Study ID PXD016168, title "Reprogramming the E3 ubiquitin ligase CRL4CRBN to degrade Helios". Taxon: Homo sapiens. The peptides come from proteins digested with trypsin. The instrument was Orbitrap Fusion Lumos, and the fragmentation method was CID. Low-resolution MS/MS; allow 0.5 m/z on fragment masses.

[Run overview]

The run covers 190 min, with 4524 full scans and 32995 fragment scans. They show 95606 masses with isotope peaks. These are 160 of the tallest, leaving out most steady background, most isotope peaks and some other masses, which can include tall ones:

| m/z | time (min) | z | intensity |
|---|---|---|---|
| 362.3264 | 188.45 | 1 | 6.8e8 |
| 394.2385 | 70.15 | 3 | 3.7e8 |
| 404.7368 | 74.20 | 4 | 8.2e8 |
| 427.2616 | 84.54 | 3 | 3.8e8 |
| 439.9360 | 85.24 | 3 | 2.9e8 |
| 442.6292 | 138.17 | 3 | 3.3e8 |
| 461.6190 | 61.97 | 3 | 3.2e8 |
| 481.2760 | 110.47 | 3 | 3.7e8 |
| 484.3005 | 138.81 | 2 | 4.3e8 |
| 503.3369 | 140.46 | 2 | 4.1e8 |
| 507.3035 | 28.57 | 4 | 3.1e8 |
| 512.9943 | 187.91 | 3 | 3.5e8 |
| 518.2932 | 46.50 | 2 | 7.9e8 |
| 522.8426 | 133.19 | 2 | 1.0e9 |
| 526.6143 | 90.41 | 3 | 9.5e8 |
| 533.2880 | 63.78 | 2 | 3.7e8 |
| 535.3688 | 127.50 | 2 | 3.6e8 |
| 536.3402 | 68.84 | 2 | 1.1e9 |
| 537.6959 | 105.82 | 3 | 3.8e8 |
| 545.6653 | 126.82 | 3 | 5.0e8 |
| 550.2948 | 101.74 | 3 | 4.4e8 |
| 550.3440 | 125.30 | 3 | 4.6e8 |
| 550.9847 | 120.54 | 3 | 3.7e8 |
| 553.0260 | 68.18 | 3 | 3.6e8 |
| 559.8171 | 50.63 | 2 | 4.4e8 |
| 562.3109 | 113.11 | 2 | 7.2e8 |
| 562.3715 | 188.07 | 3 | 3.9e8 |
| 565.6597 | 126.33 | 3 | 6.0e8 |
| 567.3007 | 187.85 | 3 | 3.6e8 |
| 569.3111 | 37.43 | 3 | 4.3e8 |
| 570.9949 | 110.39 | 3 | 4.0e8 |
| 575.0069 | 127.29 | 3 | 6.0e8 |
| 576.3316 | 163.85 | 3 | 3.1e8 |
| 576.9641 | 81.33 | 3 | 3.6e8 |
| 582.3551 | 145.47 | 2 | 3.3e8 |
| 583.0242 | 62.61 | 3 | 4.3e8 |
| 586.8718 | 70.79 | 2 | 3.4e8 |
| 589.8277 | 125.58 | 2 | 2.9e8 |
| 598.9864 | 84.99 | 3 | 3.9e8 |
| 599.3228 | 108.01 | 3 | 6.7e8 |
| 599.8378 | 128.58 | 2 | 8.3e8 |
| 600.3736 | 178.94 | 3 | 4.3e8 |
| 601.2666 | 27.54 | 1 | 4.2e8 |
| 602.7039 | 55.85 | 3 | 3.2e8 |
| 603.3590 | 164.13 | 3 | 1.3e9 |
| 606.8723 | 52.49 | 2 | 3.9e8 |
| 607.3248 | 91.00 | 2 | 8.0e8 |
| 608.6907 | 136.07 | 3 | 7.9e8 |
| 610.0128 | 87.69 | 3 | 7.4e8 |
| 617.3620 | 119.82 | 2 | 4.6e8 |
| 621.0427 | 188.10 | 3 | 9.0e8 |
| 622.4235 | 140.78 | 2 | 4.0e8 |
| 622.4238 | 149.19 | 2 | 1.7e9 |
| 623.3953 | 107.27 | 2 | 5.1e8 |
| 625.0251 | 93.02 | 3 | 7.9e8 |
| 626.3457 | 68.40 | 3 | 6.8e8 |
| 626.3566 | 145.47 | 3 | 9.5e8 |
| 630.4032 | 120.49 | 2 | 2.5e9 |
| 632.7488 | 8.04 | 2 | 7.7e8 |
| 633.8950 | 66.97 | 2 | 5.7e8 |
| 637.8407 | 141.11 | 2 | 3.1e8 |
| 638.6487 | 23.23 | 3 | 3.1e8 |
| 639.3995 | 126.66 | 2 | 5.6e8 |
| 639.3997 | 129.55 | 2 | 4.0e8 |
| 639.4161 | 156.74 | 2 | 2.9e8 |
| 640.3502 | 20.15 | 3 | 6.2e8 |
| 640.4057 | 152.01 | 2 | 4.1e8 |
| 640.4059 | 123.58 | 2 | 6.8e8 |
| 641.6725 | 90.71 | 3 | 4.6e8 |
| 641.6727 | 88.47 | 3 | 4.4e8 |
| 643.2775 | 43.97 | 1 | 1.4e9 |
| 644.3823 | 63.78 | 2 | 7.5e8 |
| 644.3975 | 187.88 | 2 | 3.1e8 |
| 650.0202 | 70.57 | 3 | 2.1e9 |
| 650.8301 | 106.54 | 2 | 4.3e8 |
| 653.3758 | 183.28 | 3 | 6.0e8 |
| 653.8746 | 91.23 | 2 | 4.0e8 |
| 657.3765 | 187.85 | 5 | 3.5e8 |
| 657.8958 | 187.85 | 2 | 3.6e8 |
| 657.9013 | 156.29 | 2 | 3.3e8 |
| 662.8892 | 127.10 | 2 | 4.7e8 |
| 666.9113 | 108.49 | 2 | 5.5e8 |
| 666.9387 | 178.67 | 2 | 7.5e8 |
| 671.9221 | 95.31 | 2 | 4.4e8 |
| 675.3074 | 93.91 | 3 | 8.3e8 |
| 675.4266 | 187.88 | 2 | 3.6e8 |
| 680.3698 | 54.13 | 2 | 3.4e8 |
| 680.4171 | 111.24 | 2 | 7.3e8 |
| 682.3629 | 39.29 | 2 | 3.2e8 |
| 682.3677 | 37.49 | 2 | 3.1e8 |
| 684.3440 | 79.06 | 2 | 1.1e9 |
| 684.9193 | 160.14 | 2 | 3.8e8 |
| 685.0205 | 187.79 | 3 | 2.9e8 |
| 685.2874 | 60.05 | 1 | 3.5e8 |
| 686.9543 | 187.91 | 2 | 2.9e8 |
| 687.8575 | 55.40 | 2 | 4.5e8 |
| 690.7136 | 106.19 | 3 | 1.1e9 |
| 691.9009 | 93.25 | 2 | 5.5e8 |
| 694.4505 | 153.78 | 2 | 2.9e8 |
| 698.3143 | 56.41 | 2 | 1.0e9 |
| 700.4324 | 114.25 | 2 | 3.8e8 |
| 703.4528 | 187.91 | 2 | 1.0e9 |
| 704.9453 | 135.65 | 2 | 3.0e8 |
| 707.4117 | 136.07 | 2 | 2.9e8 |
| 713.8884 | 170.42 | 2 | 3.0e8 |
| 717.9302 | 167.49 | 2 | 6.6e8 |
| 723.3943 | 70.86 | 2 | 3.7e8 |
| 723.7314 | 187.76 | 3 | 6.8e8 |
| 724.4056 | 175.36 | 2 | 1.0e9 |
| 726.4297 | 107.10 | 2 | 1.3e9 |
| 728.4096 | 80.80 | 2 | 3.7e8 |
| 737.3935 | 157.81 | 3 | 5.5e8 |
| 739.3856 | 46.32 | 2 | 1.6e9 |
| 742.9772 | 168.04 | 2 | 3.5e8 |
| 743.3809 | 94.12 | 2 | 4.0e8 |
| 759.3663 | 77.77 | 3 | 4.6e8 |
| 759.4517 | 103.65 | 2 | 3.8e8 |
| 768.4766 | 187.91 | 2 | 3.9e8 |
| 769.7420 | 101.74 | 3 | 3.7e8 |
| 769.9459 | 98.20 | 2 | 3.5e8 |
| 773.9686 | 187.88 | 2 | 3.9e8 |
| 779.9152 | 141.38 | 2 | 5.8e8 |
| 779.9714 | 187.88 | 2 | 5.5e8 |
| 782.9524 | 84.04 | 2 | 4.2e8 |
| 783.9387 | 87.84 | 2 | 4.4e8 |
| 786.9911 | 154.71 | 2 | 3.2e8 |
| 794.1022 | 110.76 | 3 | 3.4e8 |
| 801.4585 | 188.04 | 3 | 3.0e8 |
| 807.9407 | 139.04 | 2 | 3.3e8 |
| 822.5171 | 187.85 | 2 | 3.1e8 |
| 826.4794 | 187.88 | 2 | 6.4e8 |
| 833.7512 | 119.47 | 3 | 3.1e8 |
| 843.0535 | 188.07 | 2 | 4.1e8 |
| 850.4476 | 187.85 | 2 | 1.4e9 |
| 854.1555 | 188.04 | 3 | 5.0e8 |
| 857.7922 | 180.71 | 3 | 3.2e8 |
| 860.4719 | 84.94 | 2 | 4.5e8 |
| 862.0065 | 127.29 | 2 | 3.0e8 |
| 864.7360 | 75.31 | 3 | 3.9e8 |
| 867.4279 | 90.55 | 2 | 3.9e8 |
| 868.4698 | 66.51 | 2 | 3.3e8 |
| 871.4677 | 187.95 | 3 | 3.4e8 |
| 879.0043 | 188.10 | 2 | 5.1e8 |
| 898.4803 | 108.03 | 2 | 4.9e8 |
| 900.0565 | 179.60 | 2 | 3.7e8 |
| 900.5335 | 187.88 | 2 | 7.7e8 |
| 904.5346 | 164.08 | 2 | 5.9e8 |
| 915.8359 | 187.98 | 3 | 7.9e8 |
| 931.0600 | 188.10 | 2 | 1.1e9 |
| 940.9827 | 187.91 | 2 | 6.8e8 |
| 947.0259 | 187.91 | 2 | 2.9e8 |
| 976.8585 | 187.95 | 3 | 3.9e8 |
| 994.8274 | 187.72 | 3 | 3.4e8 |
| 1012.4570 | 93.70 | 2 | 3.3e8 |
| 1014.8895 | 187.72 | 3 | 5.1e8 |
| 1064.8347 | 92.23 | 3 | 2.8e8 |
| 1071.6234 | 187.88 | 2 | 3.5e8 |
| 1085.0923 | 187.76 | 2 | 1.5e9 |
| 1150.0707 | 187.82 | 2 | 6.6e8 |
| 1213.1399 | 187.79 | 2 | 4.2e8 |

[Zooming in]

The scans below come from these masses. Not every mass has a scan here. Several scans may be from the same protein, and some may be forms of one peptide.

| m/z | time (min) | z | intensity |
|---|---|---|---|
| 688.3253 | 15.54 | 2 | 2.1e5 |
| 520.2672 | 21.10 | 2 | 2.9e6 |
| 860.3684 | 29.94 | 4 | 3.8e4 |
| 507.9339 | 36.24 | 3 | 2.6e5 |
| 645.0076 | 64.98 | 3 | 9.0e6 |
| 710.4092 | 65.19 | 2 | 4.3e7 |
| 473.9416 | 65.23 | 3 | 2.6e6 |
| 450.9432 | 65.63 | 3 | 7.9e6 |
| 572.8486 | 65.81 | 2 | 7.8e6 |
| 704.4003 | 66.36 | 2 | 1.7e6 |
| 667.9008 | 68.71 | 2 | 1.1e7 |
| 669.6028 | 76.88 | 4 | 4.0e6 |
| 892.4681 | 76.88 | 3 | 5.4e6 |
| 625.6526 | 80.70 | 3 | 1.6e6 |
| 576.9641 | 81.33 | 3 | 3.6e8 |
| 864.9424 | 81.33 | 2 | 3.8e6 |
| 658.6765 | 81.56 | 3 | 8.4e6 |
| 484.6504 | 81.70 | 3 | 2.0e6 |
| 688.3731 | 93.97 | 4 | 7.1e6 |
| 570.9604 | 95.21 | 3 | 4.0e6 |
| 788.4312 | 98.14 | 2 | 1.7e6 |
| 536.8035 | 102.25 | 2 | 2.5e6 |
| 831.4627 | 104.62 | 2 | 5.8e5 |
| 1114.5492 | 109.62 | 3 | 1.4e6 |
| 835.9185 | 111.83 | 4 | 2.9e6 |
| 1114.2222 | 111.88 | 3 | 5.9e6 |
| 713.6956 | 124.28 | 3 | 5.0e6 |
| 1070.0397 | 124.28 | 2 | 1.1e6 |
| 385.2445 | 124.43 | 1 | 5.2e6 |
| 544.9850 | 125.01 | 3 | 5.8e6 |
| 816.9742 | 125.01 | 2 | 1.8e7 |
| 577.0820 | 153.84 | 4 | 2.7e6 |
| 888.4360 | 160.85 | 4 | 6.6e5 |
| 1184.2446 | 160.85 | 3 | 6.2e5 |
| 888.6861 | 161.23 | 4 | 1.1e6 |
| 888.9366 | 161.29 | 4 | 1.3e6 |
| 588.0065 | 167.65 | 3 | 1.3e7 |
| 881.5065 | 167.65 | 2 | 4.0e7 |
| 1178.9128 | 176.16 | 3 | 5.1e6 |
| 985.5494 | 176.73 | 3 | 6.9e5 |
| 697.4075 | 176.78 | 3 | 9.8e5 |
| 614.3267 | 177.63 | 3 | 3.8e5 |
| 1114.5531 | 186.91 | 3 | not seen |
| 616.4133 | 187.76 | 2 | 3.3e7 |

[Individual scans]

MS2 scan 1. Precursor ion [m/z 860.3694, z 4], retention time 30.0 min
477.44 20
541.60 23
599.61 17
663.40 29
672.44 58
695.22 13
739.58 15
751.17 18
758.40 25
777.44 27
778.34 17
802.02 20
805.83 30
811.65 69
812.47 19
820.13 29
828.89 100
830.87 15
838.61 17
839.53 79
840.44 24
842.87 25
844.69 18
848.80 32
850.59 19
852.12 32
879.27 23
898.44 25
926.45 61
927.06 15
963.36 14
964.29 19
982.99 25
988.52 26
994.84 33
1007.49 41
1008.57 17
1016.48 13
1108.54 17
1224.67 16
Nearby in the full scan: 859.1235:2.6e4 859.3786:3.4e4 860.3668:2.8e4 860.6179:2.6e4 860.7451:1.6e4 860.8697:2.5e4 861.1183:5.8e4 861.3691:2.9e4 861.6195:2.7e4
Explained peaks:
839.53,y14-H2O++
811.65,y21+++
926.45,b23+++
1007.49,b6
994.84,y25+++
848.80,y14++
663.40,y4
820.13,y13++
777.44,y5
477.44,y2
1008.57,b6 13C
1224.67,b8
963.36,y16++
Best match: (tmt)-LDC(cam)C(cam)NDGC(cam)SDSMVGHNEEASGHNGETK(tmt) (90%)

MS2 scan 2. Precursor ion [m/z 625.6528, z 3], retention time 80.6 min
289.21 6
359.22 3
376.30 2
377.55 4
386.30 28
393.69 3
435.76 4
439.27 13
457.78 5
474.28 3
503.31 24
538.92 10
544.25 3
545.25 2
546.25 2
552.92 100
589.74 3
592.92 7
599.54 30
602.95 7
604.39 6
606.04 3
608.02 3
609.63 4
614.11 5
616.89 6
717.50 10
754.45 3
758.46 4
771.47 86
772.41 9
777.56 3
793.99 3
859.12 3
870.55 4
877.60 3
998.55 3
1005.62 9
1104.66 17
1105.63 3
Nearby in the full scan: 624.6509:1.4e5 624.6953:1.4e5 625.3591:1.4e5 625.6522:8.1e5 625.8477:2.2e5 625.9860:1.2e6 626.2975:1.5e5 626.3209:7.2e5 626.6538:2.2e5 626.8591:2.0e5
Explained peaks:
552.92,b7++
771.47,y7
386.30,y7++
503.31,b6++
1104.66,b7
439.27,b5++
717.50,b4
1005.62,b6
772.41,y7 13C
604.39,b3
289.21,y2
870.55,y8
435.76,y8++
877.60,b5
1105.63,b7 13C
793.99,b12++
754.45,y7-NH3
998.55,y9
546.25,y5
Best match: (tmt)-ITC(cam)LC(cam)QVPQN(deam)AANR (60%) or (tmt)-ITC(cam)LC(cam)QVPQ(deam)NAANR (35%)

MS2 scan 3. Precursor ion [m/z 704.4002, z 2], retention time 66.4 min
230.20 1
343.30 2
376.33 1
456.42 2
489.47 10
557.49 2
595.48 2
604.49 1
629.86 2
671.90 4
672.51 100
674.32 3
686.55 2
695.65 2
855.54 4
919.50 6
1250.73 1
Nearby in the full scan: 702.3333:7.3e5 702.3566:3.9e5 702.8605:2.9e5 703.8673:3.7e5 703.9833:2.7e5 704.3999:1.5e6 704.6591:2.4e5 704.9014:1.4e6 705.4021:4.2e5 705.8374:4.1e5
Explained peaks:
489.47,y2
919.50,b6
376.33,y1
604.49,y3
Best match: (tmt)-GM(ox)QLEDLK(tmt) (90%)

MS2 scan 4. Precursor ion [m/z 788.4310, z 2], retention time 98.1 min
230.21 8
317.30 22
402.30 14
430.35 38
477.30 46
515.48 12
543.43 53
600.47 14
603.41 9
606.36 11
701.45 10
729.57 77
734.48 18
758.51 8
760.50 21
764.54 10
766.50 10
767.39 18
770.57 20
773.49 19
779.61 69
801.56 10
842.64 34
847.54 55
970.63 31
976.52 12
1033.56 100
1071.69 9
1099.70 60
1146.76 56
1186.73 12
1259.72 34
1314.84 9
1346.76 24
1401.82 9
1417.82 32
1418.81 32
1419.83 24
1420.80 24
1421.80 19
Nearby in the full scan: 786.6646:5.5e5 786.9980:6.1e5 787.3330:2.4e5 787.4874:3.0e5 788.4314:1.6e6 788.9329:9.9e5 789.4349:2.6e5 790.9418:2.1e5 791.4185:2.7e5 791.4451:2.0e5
Explained peaks:
1033.56,y9
729.57,b5
779.61,precursor-H2O++
1099.70,b8
1146.76,y10
847.54,y7
543.43,b3
477.30,y4
430.35,b2
1259.72,y11
842.64,b6
970.63,b7
317.30,b1
734.48,y6
402.30,a2
600.47,b4
976.52,y8
515.48,a3
1186.73,b9
606.36,y5
701.45,a5
1314.84,b10
1401.82,b11
1071.69,a8
Best match: (tmt)-SLLGELQESQSR (99%)

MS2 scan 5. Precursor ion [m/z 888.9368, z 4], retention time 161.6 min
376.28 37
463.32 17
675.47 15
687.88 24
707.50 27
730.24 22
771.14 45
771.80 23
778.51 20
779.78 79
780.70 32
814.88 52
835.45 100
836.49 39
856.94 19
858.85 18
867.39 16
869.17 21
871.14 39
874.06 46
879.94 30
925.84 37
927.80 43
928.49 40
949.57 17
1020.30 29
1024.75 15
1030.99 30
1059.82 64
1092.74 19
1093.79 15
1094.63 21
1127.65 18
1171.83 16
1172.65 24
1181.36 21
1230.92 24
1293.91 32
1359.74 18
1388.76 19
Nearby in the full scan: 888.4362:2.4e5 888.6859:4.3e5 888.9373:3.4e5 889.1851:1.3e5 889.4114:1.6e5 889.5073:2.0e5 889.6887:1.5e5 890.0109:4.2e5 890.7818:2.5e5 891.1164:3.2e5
Explained peaks:
835.45,y6
779.78,b12++
927.80,b15++
836.49,y6 13C
376.28,y1
1020.30,b17++
707.50,y4
778.51,y5
1092.74,y9
463.32,y2
1171.83,b20-H2O++
Best match: (tmt)-DHASSM(ox)PNAESWPVVGQFSSVGSLGADESK(tmt) as its M+2 isotope (85%) or other (15%)

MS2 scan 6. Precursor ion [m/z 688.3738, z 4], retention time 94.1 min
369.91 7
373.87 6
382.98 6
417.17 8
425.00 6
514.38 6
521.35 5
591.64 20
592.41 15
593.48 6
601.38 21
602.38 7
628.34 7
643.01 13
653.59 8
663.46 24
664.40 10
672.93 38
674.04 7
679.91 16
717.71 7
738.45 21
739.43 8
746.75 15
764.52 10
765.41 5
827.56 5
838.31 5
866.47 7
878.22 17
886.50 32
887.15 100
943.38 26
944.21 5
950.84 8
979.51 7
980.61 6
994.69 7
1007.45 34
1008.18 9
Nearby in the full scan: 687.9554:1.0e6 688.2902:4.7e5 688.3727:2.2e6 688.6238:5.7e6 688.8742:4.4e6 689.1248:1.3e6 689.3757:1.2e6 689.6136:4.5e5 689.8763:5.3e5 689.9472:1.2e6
Explained peaks:
1007.45,b17++
886.50,y15++ or b15++
943.38,b16++
663.46,b5
601.38,y5
738.45,y6
591.64,y15+++
746.75,b19+++
764.52,b6 or b13++
664.40,b5 13C
739.43,y6 13C
950.84,y16++
369.91,y6++
602.38,y5 13C
866.47,y7
514.38,y4
521.35,b3
Best match: (tmt)-SGFAATSQPGPR(me2)LPFIQHSQNPR (75%) or other (25%)

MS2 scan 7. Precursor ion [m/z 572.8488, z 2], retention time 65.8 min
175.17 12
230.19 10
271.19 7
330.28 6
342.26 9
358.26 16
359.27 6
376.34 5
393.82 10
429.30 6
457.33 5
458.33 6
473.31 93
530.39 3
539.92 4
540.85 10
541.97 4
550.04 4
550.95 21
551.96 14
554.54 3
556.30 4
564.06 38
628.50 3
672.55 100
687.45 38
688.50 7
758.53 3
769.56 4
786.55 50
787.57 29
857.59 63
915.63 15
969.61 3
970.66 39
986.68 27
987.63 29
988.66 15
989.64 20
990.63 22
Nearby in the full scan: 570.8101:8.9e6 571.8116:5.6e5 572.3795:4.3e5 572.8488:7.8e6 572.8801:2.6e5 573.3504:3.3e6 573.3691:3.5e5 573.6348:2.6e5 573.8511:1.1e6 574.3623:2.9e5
Explained peaks:
672.55,y6
473.31,b2
857.59,b6
786.55,b5
970.66,b7
564.06,precursor-H2O++
687.45,b4
787.57,y7
358.26,b1
175.17,y1
342.26,y3-NH3
688.50,b4 13C
271.19,y2-NH3
330.28,a1
359.27,y3
458.33,y4
556.30,b3-H2O
554.54,y5-NH3
758.53,a5
Best match: (tmt)-QDTLVALR (99%)

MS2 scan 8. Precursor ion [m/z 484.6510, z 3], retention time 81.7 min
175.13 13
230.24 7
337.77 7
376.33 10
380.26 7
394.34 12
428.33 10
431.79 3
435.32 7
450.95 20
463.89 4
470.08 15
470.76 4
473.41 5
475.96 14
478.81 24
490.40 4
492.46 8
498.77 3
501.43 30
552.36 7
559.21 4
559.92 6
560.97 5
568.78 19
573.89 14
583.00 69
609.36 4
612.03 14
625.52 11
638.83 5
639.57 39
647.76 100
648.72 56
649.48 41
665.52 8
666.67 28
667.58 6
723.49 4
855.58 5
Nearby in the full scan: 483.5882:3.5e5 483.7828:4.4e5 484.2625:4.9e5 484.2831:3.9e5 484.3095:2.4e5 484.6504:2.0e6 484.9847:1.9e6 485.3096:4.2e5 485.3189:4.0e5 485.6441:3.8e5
Explained peaks:
583.00,b6++
639.57,b7++
501.43,b5++
478.81,precursor-H2O+++
450.95,b4++
568.78,y7++
573.89,b6-H2O++
175.13,y1
394.34,b3++
665.52,y5
492.46,b5-H2O++
337.77,b2++
552.36,y4
Best match: (tmt)-SK(tmt)IITYIR (99%)

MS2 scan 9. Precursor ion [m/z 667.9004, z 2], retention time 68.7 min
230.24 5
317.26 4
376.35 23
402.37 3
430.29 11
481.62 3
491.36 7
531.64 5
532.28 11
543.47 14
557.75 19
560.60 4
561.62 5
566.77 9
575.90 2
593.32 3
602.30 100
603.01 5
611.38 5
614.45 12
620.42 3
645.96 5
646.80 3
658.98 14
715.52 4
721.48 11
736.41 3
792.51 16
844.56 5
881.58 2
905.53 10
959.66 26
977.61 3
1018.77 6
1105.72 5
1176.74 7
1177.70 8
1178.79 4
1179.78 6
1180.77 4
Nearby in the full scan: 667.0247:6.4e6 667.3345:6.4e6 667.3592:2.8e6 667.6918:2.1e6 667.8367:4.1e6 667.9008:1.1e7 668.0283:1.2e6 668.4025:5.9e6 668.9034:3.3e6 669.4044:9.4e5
Explained peaks:
602.30,y3-H2O
959.66,b7
376.35,y1
792.51,y5
543.47,b3
658.98,precursor-H2O++
614.45,b4
721.48,y4
430.29,b2
905.53,y6
491.36,y2
1018.77,y7
844.56,b6
317.26,b1
715.52,b5
620.42,y3
402.37,a2
Best match: (tmt)-SLLATEDK(tmt) (99%)

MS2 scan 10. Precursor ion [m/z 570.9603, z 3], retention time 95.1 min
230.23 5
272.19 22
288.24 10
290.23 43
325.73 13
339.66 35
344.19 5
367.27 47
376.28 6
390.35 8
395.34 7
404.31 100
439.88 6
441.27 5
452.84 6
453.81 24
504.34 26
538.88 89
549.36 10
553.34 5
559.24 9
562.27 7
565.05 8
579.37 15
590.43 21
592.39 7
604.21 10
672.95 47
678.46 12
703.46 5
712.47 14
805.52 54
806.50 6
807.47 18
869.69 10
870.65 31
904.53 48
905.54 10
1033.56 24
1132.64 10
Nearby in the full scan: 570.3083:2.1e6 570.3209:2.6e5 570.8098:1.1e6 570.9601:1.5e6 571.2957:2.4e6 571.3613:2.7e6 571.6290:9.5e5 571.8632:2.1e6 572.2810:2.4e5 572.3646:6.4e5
Explained peaks:
404.31,b5++
805.52,y7
904.53,y8
672.95,y12++
367.27,b1
290.23,b3++
339.66,b4++
504.34,y4
453.81,b6++
1033.56,y9
807.47,b5
579.37,b3
712.47,b11++
678.46,b4
604.21,b9++
288.24,y2
1132.64,y10
905.54,y8 13C
565.05,precursor-H2O+++
452.84,y8++
806.50,y7 13C
703.46,b11-H2O++
Best match: (tmt)-HPDVEVD(-h2o)GFSELR (85%) or other (15%)

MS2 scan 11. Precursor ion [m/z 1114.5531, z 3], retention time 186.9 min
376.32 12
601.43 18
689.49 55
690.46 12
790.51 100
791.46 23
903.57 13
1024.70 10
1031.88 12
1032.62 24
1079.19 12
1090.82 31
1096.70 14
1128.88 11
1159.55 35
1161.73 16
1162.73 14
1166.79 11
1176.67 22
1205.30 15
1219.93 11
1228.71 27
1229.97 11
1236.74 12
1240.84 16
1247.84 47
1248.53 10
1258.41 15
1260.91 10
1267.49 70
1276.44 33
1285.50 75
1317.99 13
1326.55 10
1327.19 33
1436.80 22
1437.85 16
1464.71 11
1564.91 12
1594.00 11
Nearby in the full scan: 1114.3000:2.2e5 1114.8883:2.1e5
Explained peaks:
790.51,y5
1267.49,b23-H2O++
689.49,y4
1327.19,b24++
1276.44,b23++
1090.82,b19++
791.46,y5 13C
1436.80,b11
1437.85,b11 13C
1162.73,y9
903.57,y6
1564.91,b12
376.32,y1
690.46,y4 13C
1236.74,b9
Best match: (tmt)-IC(cam)EEETGSTSIQAADSTAVN(deam)GSITPTDK(tmt) (30%) or (tmt)-IC(cam)EEETGSTSIQAADSTAVNGSITPTDK(tmt) as its M+1 isotope (15%) or (tmt)-IC(cam)EEETGSTSIQ(deam)AADSTAVNGSITPTDK(tmt) (5%) or other (50%)

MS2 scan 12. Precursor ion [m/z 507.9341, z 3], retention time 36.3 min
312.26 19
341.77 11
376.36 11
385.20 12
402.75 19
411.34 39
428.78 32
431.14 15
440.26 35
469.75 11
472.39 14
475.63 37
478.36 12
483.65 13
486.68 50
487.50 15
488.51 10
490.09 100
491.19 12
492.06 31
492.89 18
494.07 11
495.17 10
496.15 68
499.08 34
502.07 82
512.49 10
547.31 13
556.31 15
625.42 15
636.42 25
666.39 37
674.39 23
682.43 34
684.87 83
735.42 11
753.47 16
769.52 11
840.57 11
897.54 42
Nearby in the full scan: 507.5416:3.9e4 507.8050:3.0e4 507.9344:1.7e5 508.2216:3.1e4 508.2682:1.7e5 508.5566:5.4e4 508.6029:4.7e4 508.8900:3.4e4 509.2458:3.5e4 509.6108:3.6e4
Explained peaks:
502.07,precursor-H2O+++
486.68,y9++
897.54,b7
411.34,y3
666.39,b4
440.26,b7-H2O++
682.43,y6
428.78,y8++
674.39,b11++
402.75,y11+++
312.26,y2
753.47,b5
556.31,b9++
625.42,y5
547.31,b9-H2O++
385.20,y7++
840.57,b6
735.42,b5-H2O
376.36,y7-H2O++
769.52,y7
341.77,y6++
512.49,y4
Best match: (tmt)-SFSDSSGLTVHR (99%)

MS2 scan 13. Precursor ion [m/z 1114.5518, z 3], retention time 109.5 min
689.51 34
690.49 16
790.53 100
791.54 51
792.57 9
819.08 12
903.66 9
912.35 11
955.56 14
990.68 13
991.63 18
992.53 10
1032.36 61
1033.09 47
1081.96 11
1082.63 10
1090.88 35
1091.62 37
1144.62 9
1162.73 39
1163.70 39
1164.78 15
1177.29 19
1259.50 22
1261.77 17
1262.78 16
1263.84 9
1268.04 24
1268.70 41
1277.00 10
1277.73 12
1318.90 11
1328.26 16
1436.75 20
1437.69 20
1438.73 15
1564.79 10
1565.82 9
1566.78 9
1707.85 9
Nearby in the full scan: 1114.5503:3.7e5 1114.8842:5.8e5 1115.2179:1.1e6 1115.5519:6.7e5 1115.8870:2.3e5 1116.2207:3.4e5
Explained peaks:
790.53,y5
1032.36,b18-H2O++
791.54,y5 13C
1162.73,y9
1090.88,b19++
689.51,y4
1437.69,b11 13C
1436.75,b11
991.63,b6
1261.77,y10
1262.78,y10 13C
690.49,y4 13C
990.68,y7
1277.00,b23++
992.53,b6 13C
1564.79,b12
1565.82,b12 13C
1144.62,y9-H2O
903.66,y6
Best match: (tmt)-IC(cam)EEETGSTSIQAADSTAVN(deam)GSITPTDK(tmt) (80%) or other (20%)

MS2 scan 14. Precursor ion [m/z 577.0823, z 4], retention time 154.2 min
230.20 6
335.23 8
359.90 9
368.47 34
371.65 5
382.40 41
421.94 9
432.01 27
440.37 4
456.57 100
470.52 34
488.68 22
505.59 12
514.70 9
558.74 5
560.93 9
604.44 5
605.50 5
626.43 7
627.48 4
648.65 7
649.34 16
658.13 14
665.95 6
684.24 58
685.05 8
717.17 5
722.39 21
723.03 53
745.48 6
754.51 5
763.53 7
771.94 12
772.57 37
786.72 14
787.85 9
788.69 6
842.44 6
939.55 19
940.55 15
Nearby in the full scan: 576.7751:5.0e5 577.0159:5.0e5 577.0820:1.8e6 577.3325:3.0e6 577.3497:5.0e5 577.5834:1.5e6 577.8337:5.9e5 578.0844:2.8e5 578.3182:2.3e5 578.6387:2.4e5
Explained peaks:
456.57,b7+++
684.24,b7++
382.40,b4++
470.52,y8++
432.01,b5++
722.39,y10++
939.55,y8
649.34,y9++
658.13,b13+++
771.94,y11++ or b9-H2O++
505.59,b6++
421.94,y7++
560.93,y12+++
335.23,y2
626.43,b3
763.53,b4
842.44,y7
440.37,b2
Best match: (tmt)-PLWHVFK(tmt)PPPALEC(cam)R (99%)

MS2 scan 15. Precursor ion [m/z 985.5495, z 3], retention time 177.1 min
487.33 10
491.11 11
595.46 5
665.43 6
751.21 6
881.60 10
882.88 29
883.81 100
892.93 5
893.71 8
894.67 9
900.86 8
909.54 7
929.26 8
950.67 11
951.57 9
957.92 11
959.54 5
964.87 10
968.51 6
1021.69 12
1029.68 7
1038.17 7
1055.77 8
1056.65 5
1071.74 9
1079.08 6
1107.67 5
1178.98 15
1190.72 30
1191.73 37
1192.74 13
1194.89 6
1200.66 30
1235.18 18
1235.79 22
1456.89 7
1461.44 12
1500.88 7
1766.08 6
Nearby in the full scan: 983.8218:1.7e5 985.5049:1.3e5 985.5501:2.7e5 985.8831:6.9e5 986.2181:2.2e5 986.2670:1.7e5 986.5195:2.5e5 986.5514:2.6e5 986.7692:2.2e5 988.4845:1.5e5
Explained peaks:
1190.72,b9
882.88,y17++
1235.18,b22++
950.67,b16++ or y9-H2O
491.11,b7++
487.33,y4
881.60,y8
1055.77,y10
909.54,b6
968.51,y9
595.46,b3
1056.65,y10 13C
Best match: (tmt)-HVEVSQAPLPPAPAYLSSPLALPSQR (90%)

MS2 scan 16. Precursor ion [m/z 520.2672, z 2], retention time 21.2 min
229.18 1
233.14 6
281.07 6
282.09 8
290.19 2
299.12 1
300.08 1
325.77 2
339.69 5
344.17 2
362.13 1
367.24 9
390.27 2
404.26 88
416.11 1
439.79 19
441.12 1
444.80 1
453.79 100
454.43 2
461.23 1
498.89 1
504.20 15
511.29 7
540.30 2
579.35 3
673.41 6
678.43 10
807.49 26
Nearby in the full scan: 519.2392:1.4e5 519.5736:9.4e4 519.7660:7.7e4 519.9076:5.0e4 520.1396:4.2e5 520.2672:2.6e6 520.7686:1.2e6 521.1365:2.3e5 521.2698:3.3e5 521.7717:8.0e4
Compared with scan 10, this peptide measures about 671.34 Da lighter. Recurring here: that scan's b1, b3, b4, b4++, b5, b5++ and b6++. Shifted by that mass: scan 10's y8 to 233.14 (y2 here).
Explained peaks:
453.79,b6++
404.26,b5++
807.49,b5
678.43,b4
367.24,b1
511.29,precursor-H2O++
233.14,y2
673.41,y6
339.69,b4++
579.35,b3
Best match: (tmt)-HPDVEVD (99%)

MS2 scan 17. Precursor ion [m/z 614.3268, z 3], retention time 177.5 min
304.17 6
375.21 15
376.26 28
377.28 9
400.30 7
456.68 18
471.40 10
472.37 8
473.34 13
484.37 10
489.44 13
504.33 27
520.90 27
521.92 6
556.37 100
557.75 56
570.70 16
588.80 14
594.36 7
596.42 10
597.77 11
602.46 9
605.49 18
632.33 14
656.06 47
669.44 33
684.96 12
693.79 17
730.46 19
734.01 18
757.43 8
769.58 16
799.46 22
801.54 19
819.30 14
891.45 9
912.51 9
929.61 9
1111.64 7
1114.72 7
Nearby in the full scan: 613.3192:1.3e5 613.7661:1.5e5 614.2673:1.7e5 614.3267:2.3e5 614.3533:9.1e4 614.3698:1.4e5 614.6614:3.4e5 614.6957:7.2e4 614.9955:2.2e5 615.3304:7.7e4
Explained peaks:
556.37,b7++
669.44,b9++
520.90,b6++
504.33,y4
799.46,b4
730.46,y6
801.54,y7
734.01,b10++
769.58,b11++
375.21,y3
929.61,y8
912.51,b5
1111.64,b7
400.30,b4++
304.17,y2
Best match: (tmt)-DYYQLQAILEAER (99%)

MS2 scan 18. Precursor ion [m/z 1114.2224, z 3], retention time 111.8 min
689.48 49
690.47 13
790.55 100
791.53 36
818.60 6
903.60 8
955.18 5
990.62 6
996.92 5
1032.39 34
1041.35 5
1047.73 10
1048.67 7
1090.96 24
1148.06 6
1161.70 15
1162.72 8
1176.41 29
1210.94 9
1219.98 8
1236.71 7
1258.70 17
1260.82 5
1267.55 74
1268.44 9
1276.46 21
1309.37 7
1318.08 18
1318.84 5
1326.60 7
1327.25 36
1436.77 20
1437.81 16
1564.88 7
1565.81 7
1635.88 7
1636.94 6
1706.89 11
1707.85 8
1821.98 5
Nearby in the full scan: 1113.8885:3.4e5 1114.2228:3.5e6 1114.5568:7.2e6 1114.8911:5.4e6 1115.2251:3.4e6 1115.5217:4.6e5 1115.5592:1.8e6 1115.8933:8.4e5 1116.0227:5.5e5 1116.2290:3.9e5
Explained peaks:
790.55,y5
1267.55,b23-H2O++
689.48,y4
791.53,y5 13C
1032.39,b18-H2O++
1176.41,b21++
1090.96,b19++
1276.46,b23++
1436.77,b11
1437.81,b11 13C
1161.70,y9
690.47,y4 13C
1706.89,b14
1047.73,y8
903.60,y6
1707.85,b14 13C
1162.72,y9 13C
1326.60,b24++
1565.81,b12 13C
1236.71,b9
1635.88,b13
1564.88,b12
990.62,y7
1636.94,b13 13C
1041.35,b18++
1821.98,b15
955.18,b16++
1260.82,y10
Best match: (tmt)-IC(cam)EEETGSTSIQAADSTAVNGSITPTDK(tmt) (99%)

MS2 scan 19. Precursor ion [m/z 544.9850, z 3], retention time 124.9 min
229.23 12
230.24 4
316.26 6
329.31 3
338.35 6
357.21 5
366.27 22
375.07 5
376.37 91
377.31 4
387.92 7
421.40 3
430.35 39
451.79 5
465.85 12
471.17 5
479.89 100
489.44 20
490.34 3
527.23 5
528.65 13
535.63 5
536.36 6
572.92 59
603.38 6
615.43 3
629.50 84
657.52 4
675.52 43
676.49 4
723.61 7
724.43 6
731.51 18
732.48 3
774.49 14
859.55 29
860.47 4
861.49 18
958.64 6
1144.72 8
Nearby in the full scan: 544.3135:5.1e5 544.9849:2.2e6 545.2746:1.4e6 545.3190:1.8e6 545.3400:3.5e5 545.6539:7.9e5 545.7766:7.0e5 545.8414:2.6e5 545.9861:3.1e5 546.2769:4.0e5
Explained peaks:
479.89,b6++
376.37,y1
629.50,b9++
675.52,y4
430.35,b5++
859.55,b5
366.27,b4++
489.44,y2
731.51,b4
774.49,y5
1144.72,b8
387.92,y5++
603.38,b3
338.35,y4++
958.64,b6
451.79,y6++
377.31,y1 13C
657.52,y4-H2O
676.49,y4 13C
860.47,b5 13C
490.34,b2
421.40,b5-H2O++
732.48,b4 13C
Best match: (tmt)-MELQQVEGLK(tmt) (99%)

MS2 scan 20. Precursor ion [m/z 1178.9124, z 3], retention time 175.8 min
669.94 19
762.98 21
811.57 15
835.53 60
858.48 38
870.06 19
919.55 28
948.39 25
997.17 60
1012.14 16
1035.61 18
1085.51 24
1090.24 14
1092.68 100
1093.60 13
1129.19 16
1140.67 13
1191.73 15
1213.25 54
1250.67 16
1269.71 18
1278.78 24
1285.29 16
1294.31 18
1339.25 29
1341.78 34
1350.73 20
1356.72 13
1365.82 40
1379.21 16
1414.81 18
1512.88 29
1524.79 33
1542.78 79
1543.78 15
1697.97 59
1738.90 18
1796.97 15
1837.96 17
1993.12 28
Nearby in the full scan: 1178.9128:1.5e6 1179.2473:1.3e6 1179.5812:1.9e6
Explained peaks:
1092.68,y9
1542.78,b12
997.17,y18++
835.53,y6
1697.97,y15
1213.25,b21-H2O++
1365.82,y12
858.48,b6
1341.78,b24-H2O++
1524.79,b12-H2O
1512.88,y13
1339.25,y24++
1993.12,y18
919.55,b15++
948.39,b16++ or y17++
1085.51,b18++
1278.78,y11
1350.73,b24++
870.06,b14++
1269.71,b10
1294.31,b23++
1035.61,y8
1414.81,b26++
1738.90,b14
1837.96,b15
1129.19,b19++
1379.21,b25++
1250.67,b22++
1012.14,b17++
1285.29,b23-H2O++
1191.73,y10
1796.97,y16
1543.78,b12 13C
1090.24,y19++
1140.67,b9
1093.60,y9 13C
1356.72,b11
Best match: (tmt)-DHASSMPNAESWPVVGQFSSVGSLGADESK(tmt) (98%)

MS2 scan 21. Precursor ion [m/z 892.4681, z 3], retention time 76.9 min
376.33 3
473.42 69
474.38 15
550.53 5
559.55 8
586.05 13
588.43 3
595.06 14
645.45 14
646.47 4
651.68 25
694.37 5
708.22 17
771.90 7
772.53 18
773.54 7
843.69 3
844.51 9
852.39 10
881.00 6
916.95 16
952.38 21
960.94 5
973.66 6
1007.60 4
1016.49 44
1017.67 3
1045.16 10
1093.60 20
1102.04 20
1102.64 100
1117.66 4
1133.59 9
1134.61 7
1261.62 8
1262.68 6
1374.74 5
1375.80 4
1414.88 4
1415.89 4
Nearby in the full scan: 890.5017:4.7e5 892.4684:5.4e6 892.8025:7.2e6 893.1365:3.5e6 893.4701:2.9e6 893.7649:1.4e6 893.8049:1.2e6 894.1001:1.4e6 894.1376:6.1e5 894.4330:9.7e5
Explained peaks:
473.42,y2
1016.49,b7 or b16++
651.68,b10++
952.38,b15++
1102.04,b18++
708.22,b11++
916.95,b14++
474.38,y2 13C
645.45,y4
595.06,b9++
586.05,b9-H2O++
852.39,b13++
1133.59,y8
844.51,y6
1261.62,y9
559.55,b8++
1134.61,y8 13C
1262.68,y9 13C
973.66,y7
1374.74,y10
694.37,b4
1414.88,b11
646.47,y4 13C
1375.80,y10 13C
1415.89,b11 13C
1117.66,b8
376.33,y1
588.43,y3
Best match: (tmt)-TTVYQGHTALLQC(cam)EAQGDPK(tmt) (99%)

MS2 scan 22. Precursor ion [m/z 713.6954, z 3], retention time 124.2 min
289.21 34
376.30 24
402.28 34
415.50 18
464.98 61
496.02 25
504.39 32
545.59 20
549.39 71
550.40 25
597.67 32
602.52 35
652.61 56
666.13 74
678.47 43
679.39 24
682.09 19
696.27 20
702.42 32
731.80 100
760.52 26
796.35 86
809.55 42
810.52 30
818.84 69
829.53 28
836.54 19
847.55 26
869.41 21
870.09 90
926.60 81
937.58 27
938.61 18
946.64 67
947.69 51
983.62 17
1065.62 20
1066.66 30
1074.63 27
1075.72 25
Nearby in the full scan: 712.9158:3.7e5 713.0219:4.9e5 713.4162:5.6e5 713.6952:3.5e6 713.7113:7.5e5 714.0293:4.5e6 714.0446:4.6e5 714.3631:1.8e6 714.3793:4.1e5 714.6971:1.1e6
Explained peaks:
731.80,b11++
796.35,b12++
666.13,b10++
549.39,y4
946.64,b7
947.69,b7 13C
678.47,y5
809.55,y6
402.28,y3
289.21,y2
597.67,y9++
829.53,b6-H2O
937.58,y7
1074.63,b8
760.52,b5
847.55,b6
550.40,y4 13C
679.39,y5 13C
869.41,b13++
1065.62,y8
938.61,y7 13C
Best match: (tmt)-LSNSESVQQQMEFLNR (99%)

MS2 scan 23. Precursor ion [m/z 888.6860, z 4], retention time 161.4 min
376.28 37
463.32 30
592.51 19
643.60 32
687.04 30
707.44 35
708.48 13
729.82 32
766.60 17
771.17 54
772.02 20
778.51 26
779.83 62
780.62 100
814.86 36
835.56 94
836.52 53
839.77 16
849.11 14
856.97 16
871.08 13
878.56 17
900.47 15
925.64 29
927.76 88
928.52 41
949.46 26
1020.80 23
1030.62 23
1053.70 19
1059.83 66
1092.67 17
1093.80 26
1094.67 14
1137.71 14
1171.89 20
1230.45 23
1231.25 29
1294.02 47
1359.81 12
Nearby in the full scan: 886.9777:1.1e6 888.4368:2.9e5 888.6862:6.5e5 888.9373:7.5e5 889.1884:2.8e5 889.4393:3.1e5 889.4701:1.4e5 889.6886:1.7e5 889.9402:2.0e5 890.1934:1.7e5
Explained peaks:
835.56,y6
927.76,b15++
779.83,b12++
836.52,y6 13C
376.28,y1
707.44,y4
643.60,b10++
687.04,b11++
463.32,y2
778.51,y5
1093.80,b18++
1230.45,b21++
592.51,y3
1092.67,y9
708.48,y4 13C
Best match: (tmt)-DHASSM(ox)PNAESWPVVGQFSSVGSLGADESK(tmt) as its M+1 isotope (80%) or (tmt)-DHASSM(ox)PN(deam)AESWPVVGQFSSVGSLGADESK(tmt) (10%)

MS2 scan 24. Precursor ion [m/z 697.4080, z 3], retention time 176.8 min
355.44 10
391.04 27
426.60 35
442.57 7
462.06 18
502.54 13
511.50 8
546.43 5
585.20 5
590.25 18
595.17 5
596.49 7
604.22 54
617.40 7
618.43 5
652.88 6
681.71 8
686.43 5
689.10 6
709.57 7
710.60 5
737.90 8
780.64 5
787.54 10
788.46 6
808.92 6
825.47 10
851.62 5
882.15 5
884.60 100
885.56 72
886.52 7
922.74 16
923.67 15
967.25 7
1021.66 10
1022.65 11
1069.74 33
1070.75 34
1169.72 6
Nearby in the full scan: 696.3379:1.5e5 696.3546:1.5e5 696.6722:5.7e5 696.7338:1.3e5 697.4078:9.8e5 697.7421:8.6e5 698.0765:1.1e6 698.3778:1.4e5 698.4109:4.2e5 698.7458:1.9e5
Explained peaks:
884.60,y10
885.56,y10 13C
604.22,b10++
426.60,b7++
1069.74,b9
391.04,b6++
462.06,b8++
922.74,b8
502.54,y11-H2O++
1021.66,y11
355.44,b5++
787.54,y9
511.50,a3 or y11++
737.90,b13++
709.57,b5
617.40,y7
596.49,b4
788.46,y9 13C
585.20,y12++
546.43,y6
851.62,b7
780.64,b6
Best match: (tmt)-VLPGIAAAFHPGLAAAASAR (99%)

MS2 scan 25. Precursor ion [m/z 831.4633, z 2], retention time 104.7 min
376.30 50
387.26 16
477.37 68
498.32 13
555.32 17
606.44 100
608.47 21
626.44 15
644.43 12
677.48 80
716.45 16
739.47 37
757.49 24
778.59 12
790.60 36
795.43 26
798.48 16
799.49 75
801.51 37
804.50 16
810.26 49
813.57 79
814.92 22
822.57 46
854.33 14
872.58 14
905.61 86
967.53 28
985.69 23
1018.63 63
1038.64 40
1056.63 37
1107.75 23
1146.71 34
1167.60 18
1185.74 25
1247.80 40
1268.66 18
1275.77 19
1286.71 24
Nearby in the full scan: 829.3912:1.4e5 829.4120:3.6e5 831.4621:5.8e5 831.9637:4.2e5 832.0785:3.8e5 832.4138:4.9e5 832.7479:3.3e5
Explained peaks:
606.44,y3
905.61,y6
677.48,y4
477.37,y2
1018.63,y7
376.30,y1
822.57,precursor-H2O++
1247.80,y9
1038.64,b10-H2O
1056.63,b10
739.47,b7-H2O
790.60,y5
1146.71,y8
967.53,b9-H2O
1185.74,b11
1286.71,b12
757.49,b7
985.69,b9
1268.66,b12-H2O
1167.60,b11-H2O
716.45,y11++
387.26,a4
626.44,b6-H2O
872.58,b8
498.32,b5-H2O
644.43,b6
Best match: ETLATQLDLAETK(tmt) (99%)

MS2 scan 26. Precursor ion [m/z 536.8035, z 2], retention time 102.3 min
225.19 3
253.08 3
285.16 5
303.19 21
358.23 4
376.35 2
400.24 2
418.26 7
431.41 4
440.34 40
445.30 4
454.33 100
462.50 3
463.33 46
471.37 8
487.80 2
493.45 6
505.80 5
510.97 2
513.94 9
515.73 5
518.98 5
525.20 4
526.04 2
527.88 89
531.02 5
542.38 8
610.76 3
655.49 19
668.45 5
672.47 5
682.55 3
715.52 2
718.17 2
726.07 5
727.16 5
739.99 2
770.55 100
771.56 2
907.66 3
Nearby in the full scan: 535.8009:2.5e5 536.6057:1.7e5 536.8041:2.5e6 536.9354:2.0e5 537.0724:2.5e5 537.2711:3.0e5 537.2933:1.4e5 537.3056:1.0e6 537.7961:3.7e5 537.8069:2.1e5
Explained peaks:
454.33,b2-NH3 or b6++
770.55,b5
527.88,precursor-H2O++
303.19,y2
655.49,b4
542.38,b3
471.37,b2
418.26,y3
285.16,y2-H2O
358.23,b1
907.66,b6
771.56,b5 13C
715.52,y6
400.24,y3-H2O
Best match: (tmt)-QLALDHF (99%)

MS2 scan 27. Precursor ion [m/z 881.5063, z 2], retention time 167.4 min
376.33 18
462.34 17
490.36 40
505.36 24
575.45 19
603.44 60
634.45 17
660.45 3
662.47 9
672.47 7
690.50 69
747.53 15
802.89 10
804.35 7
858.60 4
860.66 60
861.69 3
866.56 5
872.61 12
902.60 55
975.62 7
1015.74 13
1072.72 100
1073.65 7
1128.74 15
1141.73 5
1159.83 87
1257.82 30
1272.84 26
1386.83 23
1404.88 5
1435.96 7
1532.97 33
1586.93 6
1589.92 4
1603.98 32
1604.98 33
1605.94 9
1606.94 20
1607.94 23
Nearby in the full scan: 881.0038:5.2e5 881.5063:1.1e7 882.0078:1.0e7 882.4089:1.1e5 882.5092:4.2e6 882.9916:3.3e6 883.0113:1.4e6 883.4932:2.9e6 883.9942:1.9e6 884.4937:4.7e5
Explained peaks:
1072.72,y7
1159.83,y8
690.50,b4
603.44,b3
860.66,y5
902.60,b6
490.36,b2
1257.82,b9
1272.84,y9
505.36,y2
1386.83,b10
575.45,a3
376.33,y1
462.34,a2
634.45,y3
747.53,y4
1128.74,b8
1015.74,b7
872.61,precursor-H2O++
662.47,a4
1435.96,y10
672.47,b4-H2O
975.62,y6
1073.65,y7 13C
1141.73,y8-H2O
861.69,y5 13C
Best match: (tmt)-PYLSPDILEEK(tmt) (99%)

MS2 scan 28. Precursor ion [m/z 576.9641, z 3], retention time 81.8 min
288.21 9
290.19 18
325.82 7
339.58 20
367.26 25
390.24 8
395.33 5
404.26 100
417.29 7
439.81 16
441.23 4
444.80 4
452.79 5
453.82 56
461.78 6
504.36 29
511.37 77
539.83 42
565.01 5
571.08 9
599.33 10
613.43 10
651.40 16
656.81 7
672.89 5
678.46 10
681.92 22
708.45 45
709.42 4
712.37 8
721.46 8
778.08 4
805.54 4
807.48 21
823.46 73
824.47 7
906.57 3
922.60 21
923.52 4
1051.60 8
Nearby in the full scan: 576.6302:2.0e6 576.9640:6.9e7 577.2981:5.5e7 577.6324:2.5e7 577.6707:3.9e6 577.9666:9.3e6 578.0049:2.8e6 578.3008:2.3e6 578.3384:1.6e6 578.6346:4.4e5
Relative to scan 10, the neutral mass is about 18.01 Da heavier. The peaks in common include scan 10's b1, b3++, b4, b5, b5++, b6++, y2 and y4. Moved by the same mass, divided by the ion's charge: that scan's b9++ to 613.43, b11++ to 721.46, y7 to 823.46, y8 to 922.60, y8++ to 461.78.
Explained peaks:
404.26,b5++
511.37,b7++
823.46,y7
453.82,b6++
708.45,y6
539.83,b8++
504.36,y4
367.26,b1
681.92,y12++
922.60,y8
807.48,b5
290.19,b3++
651.40,y5
613.43,b9++
678.46,b4
571.08,precursor-H2O+++
288.21,y2
721.46,b11++
712.37,b11-H2O++
1051.60,y9
417.29,y3
824.47,y7 13C
656.81,b10++
461.78,y8++
672.89,y12-H2O++
452.79,y8-H2O++
709.42,y6 13C
923.52,y8 13C
805.54,y7-H2O
778.08,b12++
444.80,b6-H2O++
906.57,b6
Best match: (tmt)-HPDVEVDGFSELR (99%)

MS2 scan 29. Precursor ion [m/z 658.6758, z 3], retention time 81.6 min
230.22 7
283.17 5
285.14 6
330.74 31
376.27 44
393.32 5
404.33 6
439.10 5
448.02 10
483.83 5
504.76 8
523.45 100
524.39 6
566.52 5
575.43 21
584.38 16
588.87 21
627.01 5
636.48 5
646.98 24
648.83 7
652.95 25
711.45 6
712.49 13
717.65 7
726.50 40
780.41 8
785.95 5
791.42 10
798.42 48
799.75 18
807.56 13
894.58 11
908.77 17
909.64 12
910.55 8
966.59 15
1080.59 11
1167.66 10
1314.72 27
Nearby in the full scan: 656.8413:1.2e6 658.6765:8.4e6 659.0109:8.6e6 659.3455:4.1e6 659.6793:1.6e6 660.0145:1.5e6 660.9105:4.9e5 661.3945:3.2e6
Explained peaks:
523.45,y2
798.42,b6
376.27,y1
726.50,b12++
330.74,y3++
1314.72,b11
652.95,precursor-H2O+++
588.87,y8++
575.43,b10-H2O++
799.75,b13++
584.38,b10++
966.59,b8
807.56,y4
1080.59,b9
894.58,y5
448.02,y5++
1167.66,b10
504.76,y6++
780.41,b6-H2O
648.83,b11-H2O++
717.65,b12-H2O++
524.39,y2 13C
404.33,y4++
711.45,b5
483.83,b8++
636.48,b4-H2O
393.32,b1
Best match: (tmt)-YSSSGSPANSFHFK(tmt) (99%)

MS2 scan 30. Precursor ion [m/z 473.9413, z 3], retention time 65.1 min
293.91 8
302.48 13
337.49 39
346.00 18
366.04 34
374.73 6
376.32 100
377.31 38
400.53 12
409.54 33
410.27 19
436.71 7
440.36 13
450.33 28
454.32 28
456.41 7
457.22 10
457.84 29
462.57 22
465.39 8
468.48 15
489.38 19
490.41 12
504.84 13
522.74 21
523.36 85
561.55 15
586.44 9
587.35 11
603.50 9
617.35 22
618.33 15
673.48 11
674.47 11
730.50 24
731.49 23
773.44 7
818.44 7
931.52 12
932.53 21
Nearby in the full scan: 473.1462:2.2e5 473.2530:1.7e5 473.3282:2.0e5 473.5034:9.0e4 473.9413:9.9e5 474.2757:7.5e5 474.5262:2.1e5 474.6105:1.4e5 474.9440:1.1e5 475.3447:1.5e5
Explained peaks:
376.32,y1
366.04,b4++
409.54,b5++
730.50,b4
617.35,b3
932.53,y6
489.38,y2
346.00,y4++
302.48,y3++
931.52,b6
673.48,y4-NH3
457.22,b6-H2O++
586.44,y3-NH3
603.50,y3
Best match: (tmt)-EEEISNLK(tmt) (99%)

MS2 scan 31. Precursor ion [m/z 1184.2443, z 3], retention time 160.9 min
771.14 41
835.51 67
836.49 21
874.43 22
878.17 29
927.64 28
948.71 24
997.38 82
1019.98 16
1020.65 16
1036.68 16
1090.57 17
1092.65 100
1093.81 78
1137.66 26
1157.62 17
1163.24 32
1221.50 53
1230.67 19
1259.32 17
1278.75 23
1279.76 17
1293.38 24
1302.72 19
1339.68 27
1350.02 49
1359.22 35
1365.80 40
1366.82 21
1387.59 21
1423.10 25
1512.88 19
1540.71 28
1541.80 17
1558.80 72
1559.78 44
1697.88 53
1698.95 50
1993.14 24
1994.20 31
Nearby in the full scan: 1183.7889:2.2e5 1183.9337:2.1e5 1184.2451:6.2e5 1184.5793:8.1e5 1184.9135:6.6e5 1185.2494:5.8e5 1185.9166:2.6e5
Against scan 20, the neutral mass is about 16.00 Da heavier. Shared peaks include scan 20's y6, y9, y11, y12, y13, y15, y18 and y18++. Shifted by that mass, divided by the ion's charge: scan 20's b6 to 874.43, b12 to 1558.80, b14++ to 878.17, b15++ to 927.64, b17++ to 1019.98.
Explained peaks:
1092.65,y9
997.38,y18++
1558.80,b12
835.51,y6
1697.88,y15
1698.95,y15 13C
1559.78,b12 13C
1365.80,y12
1994.20,y18 13C
878.17,b14++
1540.71,b12-H2O
927.64,b15++
1423.10,b26++
948.71,y17++ or y7
1993.14,y18
1293.38,b23-H2O++
1278.75,y11
874.43,b6
836.49,y6 13C
1366.82,y12 13C
1387.59,b25++
1512.88,y13
1279.76,y11 13C
1541.80,b12-H2O 13C
1019.98,b17++
Best match: (tmt)-DHASSM(ox)PNAESWPVVGQFSSVGSLGADESK(tmt) (90%)

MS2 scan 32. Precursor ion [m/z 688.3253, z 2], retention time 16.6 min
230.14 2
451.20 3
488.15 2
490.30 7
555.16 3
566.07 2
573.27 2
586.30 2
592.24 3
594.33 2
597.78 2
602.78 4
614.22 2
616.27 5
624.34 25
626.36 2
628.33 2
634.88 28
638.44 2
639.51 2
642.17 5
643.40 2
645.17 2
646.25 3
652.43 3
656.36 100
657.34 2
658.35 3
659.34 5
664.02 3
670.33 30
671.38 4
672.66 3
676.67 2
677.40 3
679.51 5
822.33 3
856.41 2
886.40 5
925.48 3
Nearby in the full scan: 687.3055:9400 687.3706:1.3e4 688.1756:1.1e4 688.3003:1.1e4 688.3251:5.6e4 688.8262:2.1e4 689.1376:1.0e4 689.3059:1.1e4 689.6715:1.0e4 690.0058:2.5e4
Explained peaks: no assignments
Best match: no confident match

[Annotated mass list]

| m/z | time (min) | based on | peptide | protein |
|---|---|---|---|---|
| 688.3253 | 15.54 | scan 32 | unknown | - |
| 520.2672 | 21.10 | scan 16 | (tmt)-HPDVEVD | PARP1 |
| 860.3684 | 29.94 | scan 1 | (tmt)-LDC(cam)C(cam)NDGC(cam)SDSMVGHNEEASGHNGETK(tmt) | TSC1 |
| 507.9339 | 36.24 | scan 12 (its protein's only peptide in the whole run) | (tmt)-SFSDSSGLTVHR | ZNF267 (rests on one peptide) |
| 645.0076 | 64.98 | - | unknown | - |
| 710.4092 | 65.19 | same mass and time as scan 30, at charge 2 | (tmt)-EEEISNLK(tmt) | ROCK1 |
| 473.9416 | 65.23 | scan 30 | (tmt)-EEEISNLK(tmt) | ROCK1 |
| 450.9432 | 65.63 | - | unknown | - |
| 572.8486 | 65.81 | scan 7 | (tmt)-QDTLVALR | RUFY1 |
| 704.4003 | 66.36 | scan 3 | (tmt)-GM(ox)QLEDLK(tmt) | IKBKG |
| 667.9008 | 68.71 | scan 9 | (tmt)-SLLATEDK(tmt) | PARP1 |
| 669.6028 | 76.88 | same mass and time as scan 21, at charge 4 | (tmt)-TTVYQGHTALLQC(cam)EAQGDPK(tmt) | PTK7 |
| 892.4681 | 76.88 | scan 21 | (tmt)-TTVYQGHTALLQC(cam)EAQGDPK(tmt) | PTK7 |
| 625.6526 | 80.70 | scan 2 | (tmt)-ITC(cam)LC(cam)QVPQN(deam)AANR (site uncertain) | AARS1 |
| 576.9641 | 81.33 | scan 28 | (tmt)-HPDVEVDGFSELR | PARP1 |
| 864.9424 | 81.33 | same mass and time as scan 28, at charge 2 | (tmt)-HPDVEVDGFSELR | PARP1 |
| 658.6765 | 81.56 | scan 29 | (tmt)-YSSSGSPANSFHFK(tmt) | EEF2K |
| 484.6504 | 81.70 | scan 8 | (tmt)-SK(tmt)IITYIR | KARS1 |
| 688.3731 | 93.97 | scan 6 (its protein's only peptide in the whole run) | (tmt)-SGFAATSQPGPR(me2)LPFIQHSQNPR (uncertain) | GPS2, if the peptide is right (rests on one peptide) |
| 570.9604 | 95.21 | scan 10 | (tmt)-HPDVEVD(-h2o)GFSELR | PARP1 |
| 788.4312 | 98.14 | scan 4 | (tmt)-SLLGELQESQSR | IKBKG |
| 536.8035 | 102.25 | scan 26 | (tmt)-QLALDHF | ATL3 |
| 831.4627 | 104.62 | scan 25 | ETLATQLDLAETK(tmt) | ROCK1 |
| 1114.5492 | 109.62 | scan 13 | (tmt)-IC(cam)EEETGSTSIQAADSTAVN(deam)GSITPTDK(tmt) (uncertain) | GLYR1, if the peptide is right |
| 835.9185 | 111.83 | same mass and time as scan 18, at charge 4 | (tmt)-IC(cam)EEETGSTSIQAADSTAVNGSITPTDK(tmt) | GLYR1 |
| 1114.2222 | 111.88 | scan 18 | (tmt)-IC(cam)EEETGSTSIQAADSTAVNGSITPTDK(tmt) | GLYR1 |
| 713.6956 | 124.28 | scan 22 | (tmt)-LSNSESVQQQMEFLNR | TSC1 |
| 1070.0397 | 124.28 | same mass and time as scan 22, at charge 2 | (tmt)-LSNSESVQQQMEFLNR | TSC1 |
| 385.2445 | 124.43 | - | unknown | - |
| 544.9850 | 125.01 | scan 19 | (tmt)-MELQQVEGLK(tmt) | RUFY1 |
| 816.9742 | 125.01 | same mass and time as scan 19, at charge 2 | (tmt)-MELQQVEGLK(tmt) | RUFY1 |
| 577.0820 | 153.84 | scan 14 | (tmt)-PLWHVFK(tmt)PPPALEC(cam)R | ROCK1 |
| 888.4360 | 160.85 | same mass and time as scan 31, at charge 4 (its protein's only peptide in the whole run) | (tmt)-DHASSM(ox)PNAESWPVVGQFSSVGSLGADESK(tmt) | TDP1 (rests on one peptide) |
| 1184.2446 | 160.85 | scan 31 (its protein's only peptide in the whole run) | (tmt)-DHASSM(ox)PNAESWPVVGQFSSVGSLGADESK(tmt) | TDP1 (rests on one peptide) |
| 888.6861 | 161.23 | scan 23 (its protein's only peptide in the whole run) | (tmt)-DHASSM(ox)PNAESWPVVGQFSSVGSLGADESK(tmt) as its M+1 isotope (uncertain) | TDP1 (rests on one peptide) |
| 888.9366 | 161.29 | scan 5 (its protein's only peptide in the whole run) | (tmt)-DHASSM(ox)PNAESWPVVGQFSSVGSLGADESK(tmt) as its M+2 isotope | TDP1 (rests on one peptide) |
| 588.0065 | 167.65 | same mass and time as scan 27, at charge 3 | (tmt)-PYLSPDILEEK(tmt) | ATL3 |
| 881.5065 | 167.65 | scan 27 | (tmt)-PYLSPDILEEK(tmt) | ATL3 |
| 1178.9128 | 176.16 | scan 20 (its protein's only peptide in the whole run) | (tmt)-DHASSMPNAESWPVVGQFSSVGSLGADESK(tmt) | TDP1 (rests on one peptide) |
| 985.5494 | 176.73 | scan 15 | (tmt)-HVEVSQAPLPPAPAYLSSPLALPSQR | IKBKG |
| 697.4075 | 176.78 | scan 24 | (tmt)-VLPGIAAAFHPGLAAAASAR | GOT2 |
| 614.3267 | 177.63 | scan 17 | (tmt)-DYYQLQAILEAER | ROCK1 |
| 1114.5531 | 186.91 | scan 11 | (tmt)-IC(cam)EEETGSTSIQAADSTAVN(deam)GSITPTDK(tmt) (only a guess) | GLYR1, if the peptide is right |
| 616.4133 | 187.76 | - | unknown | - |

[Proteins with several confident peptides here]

- Scans 1 and 22: 2 peptides of Hamartin (TSC1, Q92574). These scans cover residues 835-850 and 993-1019 of its 1164 residues.
- Scans 3, 4 and 15: 3 peptides of NF-kappa-B essential modulator (IKBKG, Q9Y6K9). These scans cover residues 148-159, 257-264 and 360-385 of its 419 residues.
- Scans 7 and 19: 2 peptides of RUN and FYVE domain-containing protein 1 (RUFY1, Q96T51). These scans cover residues 446-453 and 577-586 of its 708 residues.
- Scans 9, 10, 16 and 28: 3 peptides of Poly [ADP-ribose] polymerase 1 (PARP1, P09874). These scans cover residues 66-78 and 185-192 of its 1014 residues.
- Scans 14, 17, 25 and 30: 4 peptides of Rho-associated protein kinase 1 (ROCK1, Q13464). These scans cover residues 602-614, 886-898, 978-985 and 1248-1262 of its 1354 residues.
- Scans 26 and 27: 2 peptides of Atlastin-3 (ATL3, Q6DD88). These scans cover residues 376-386 and 392-398 of its 541 residues.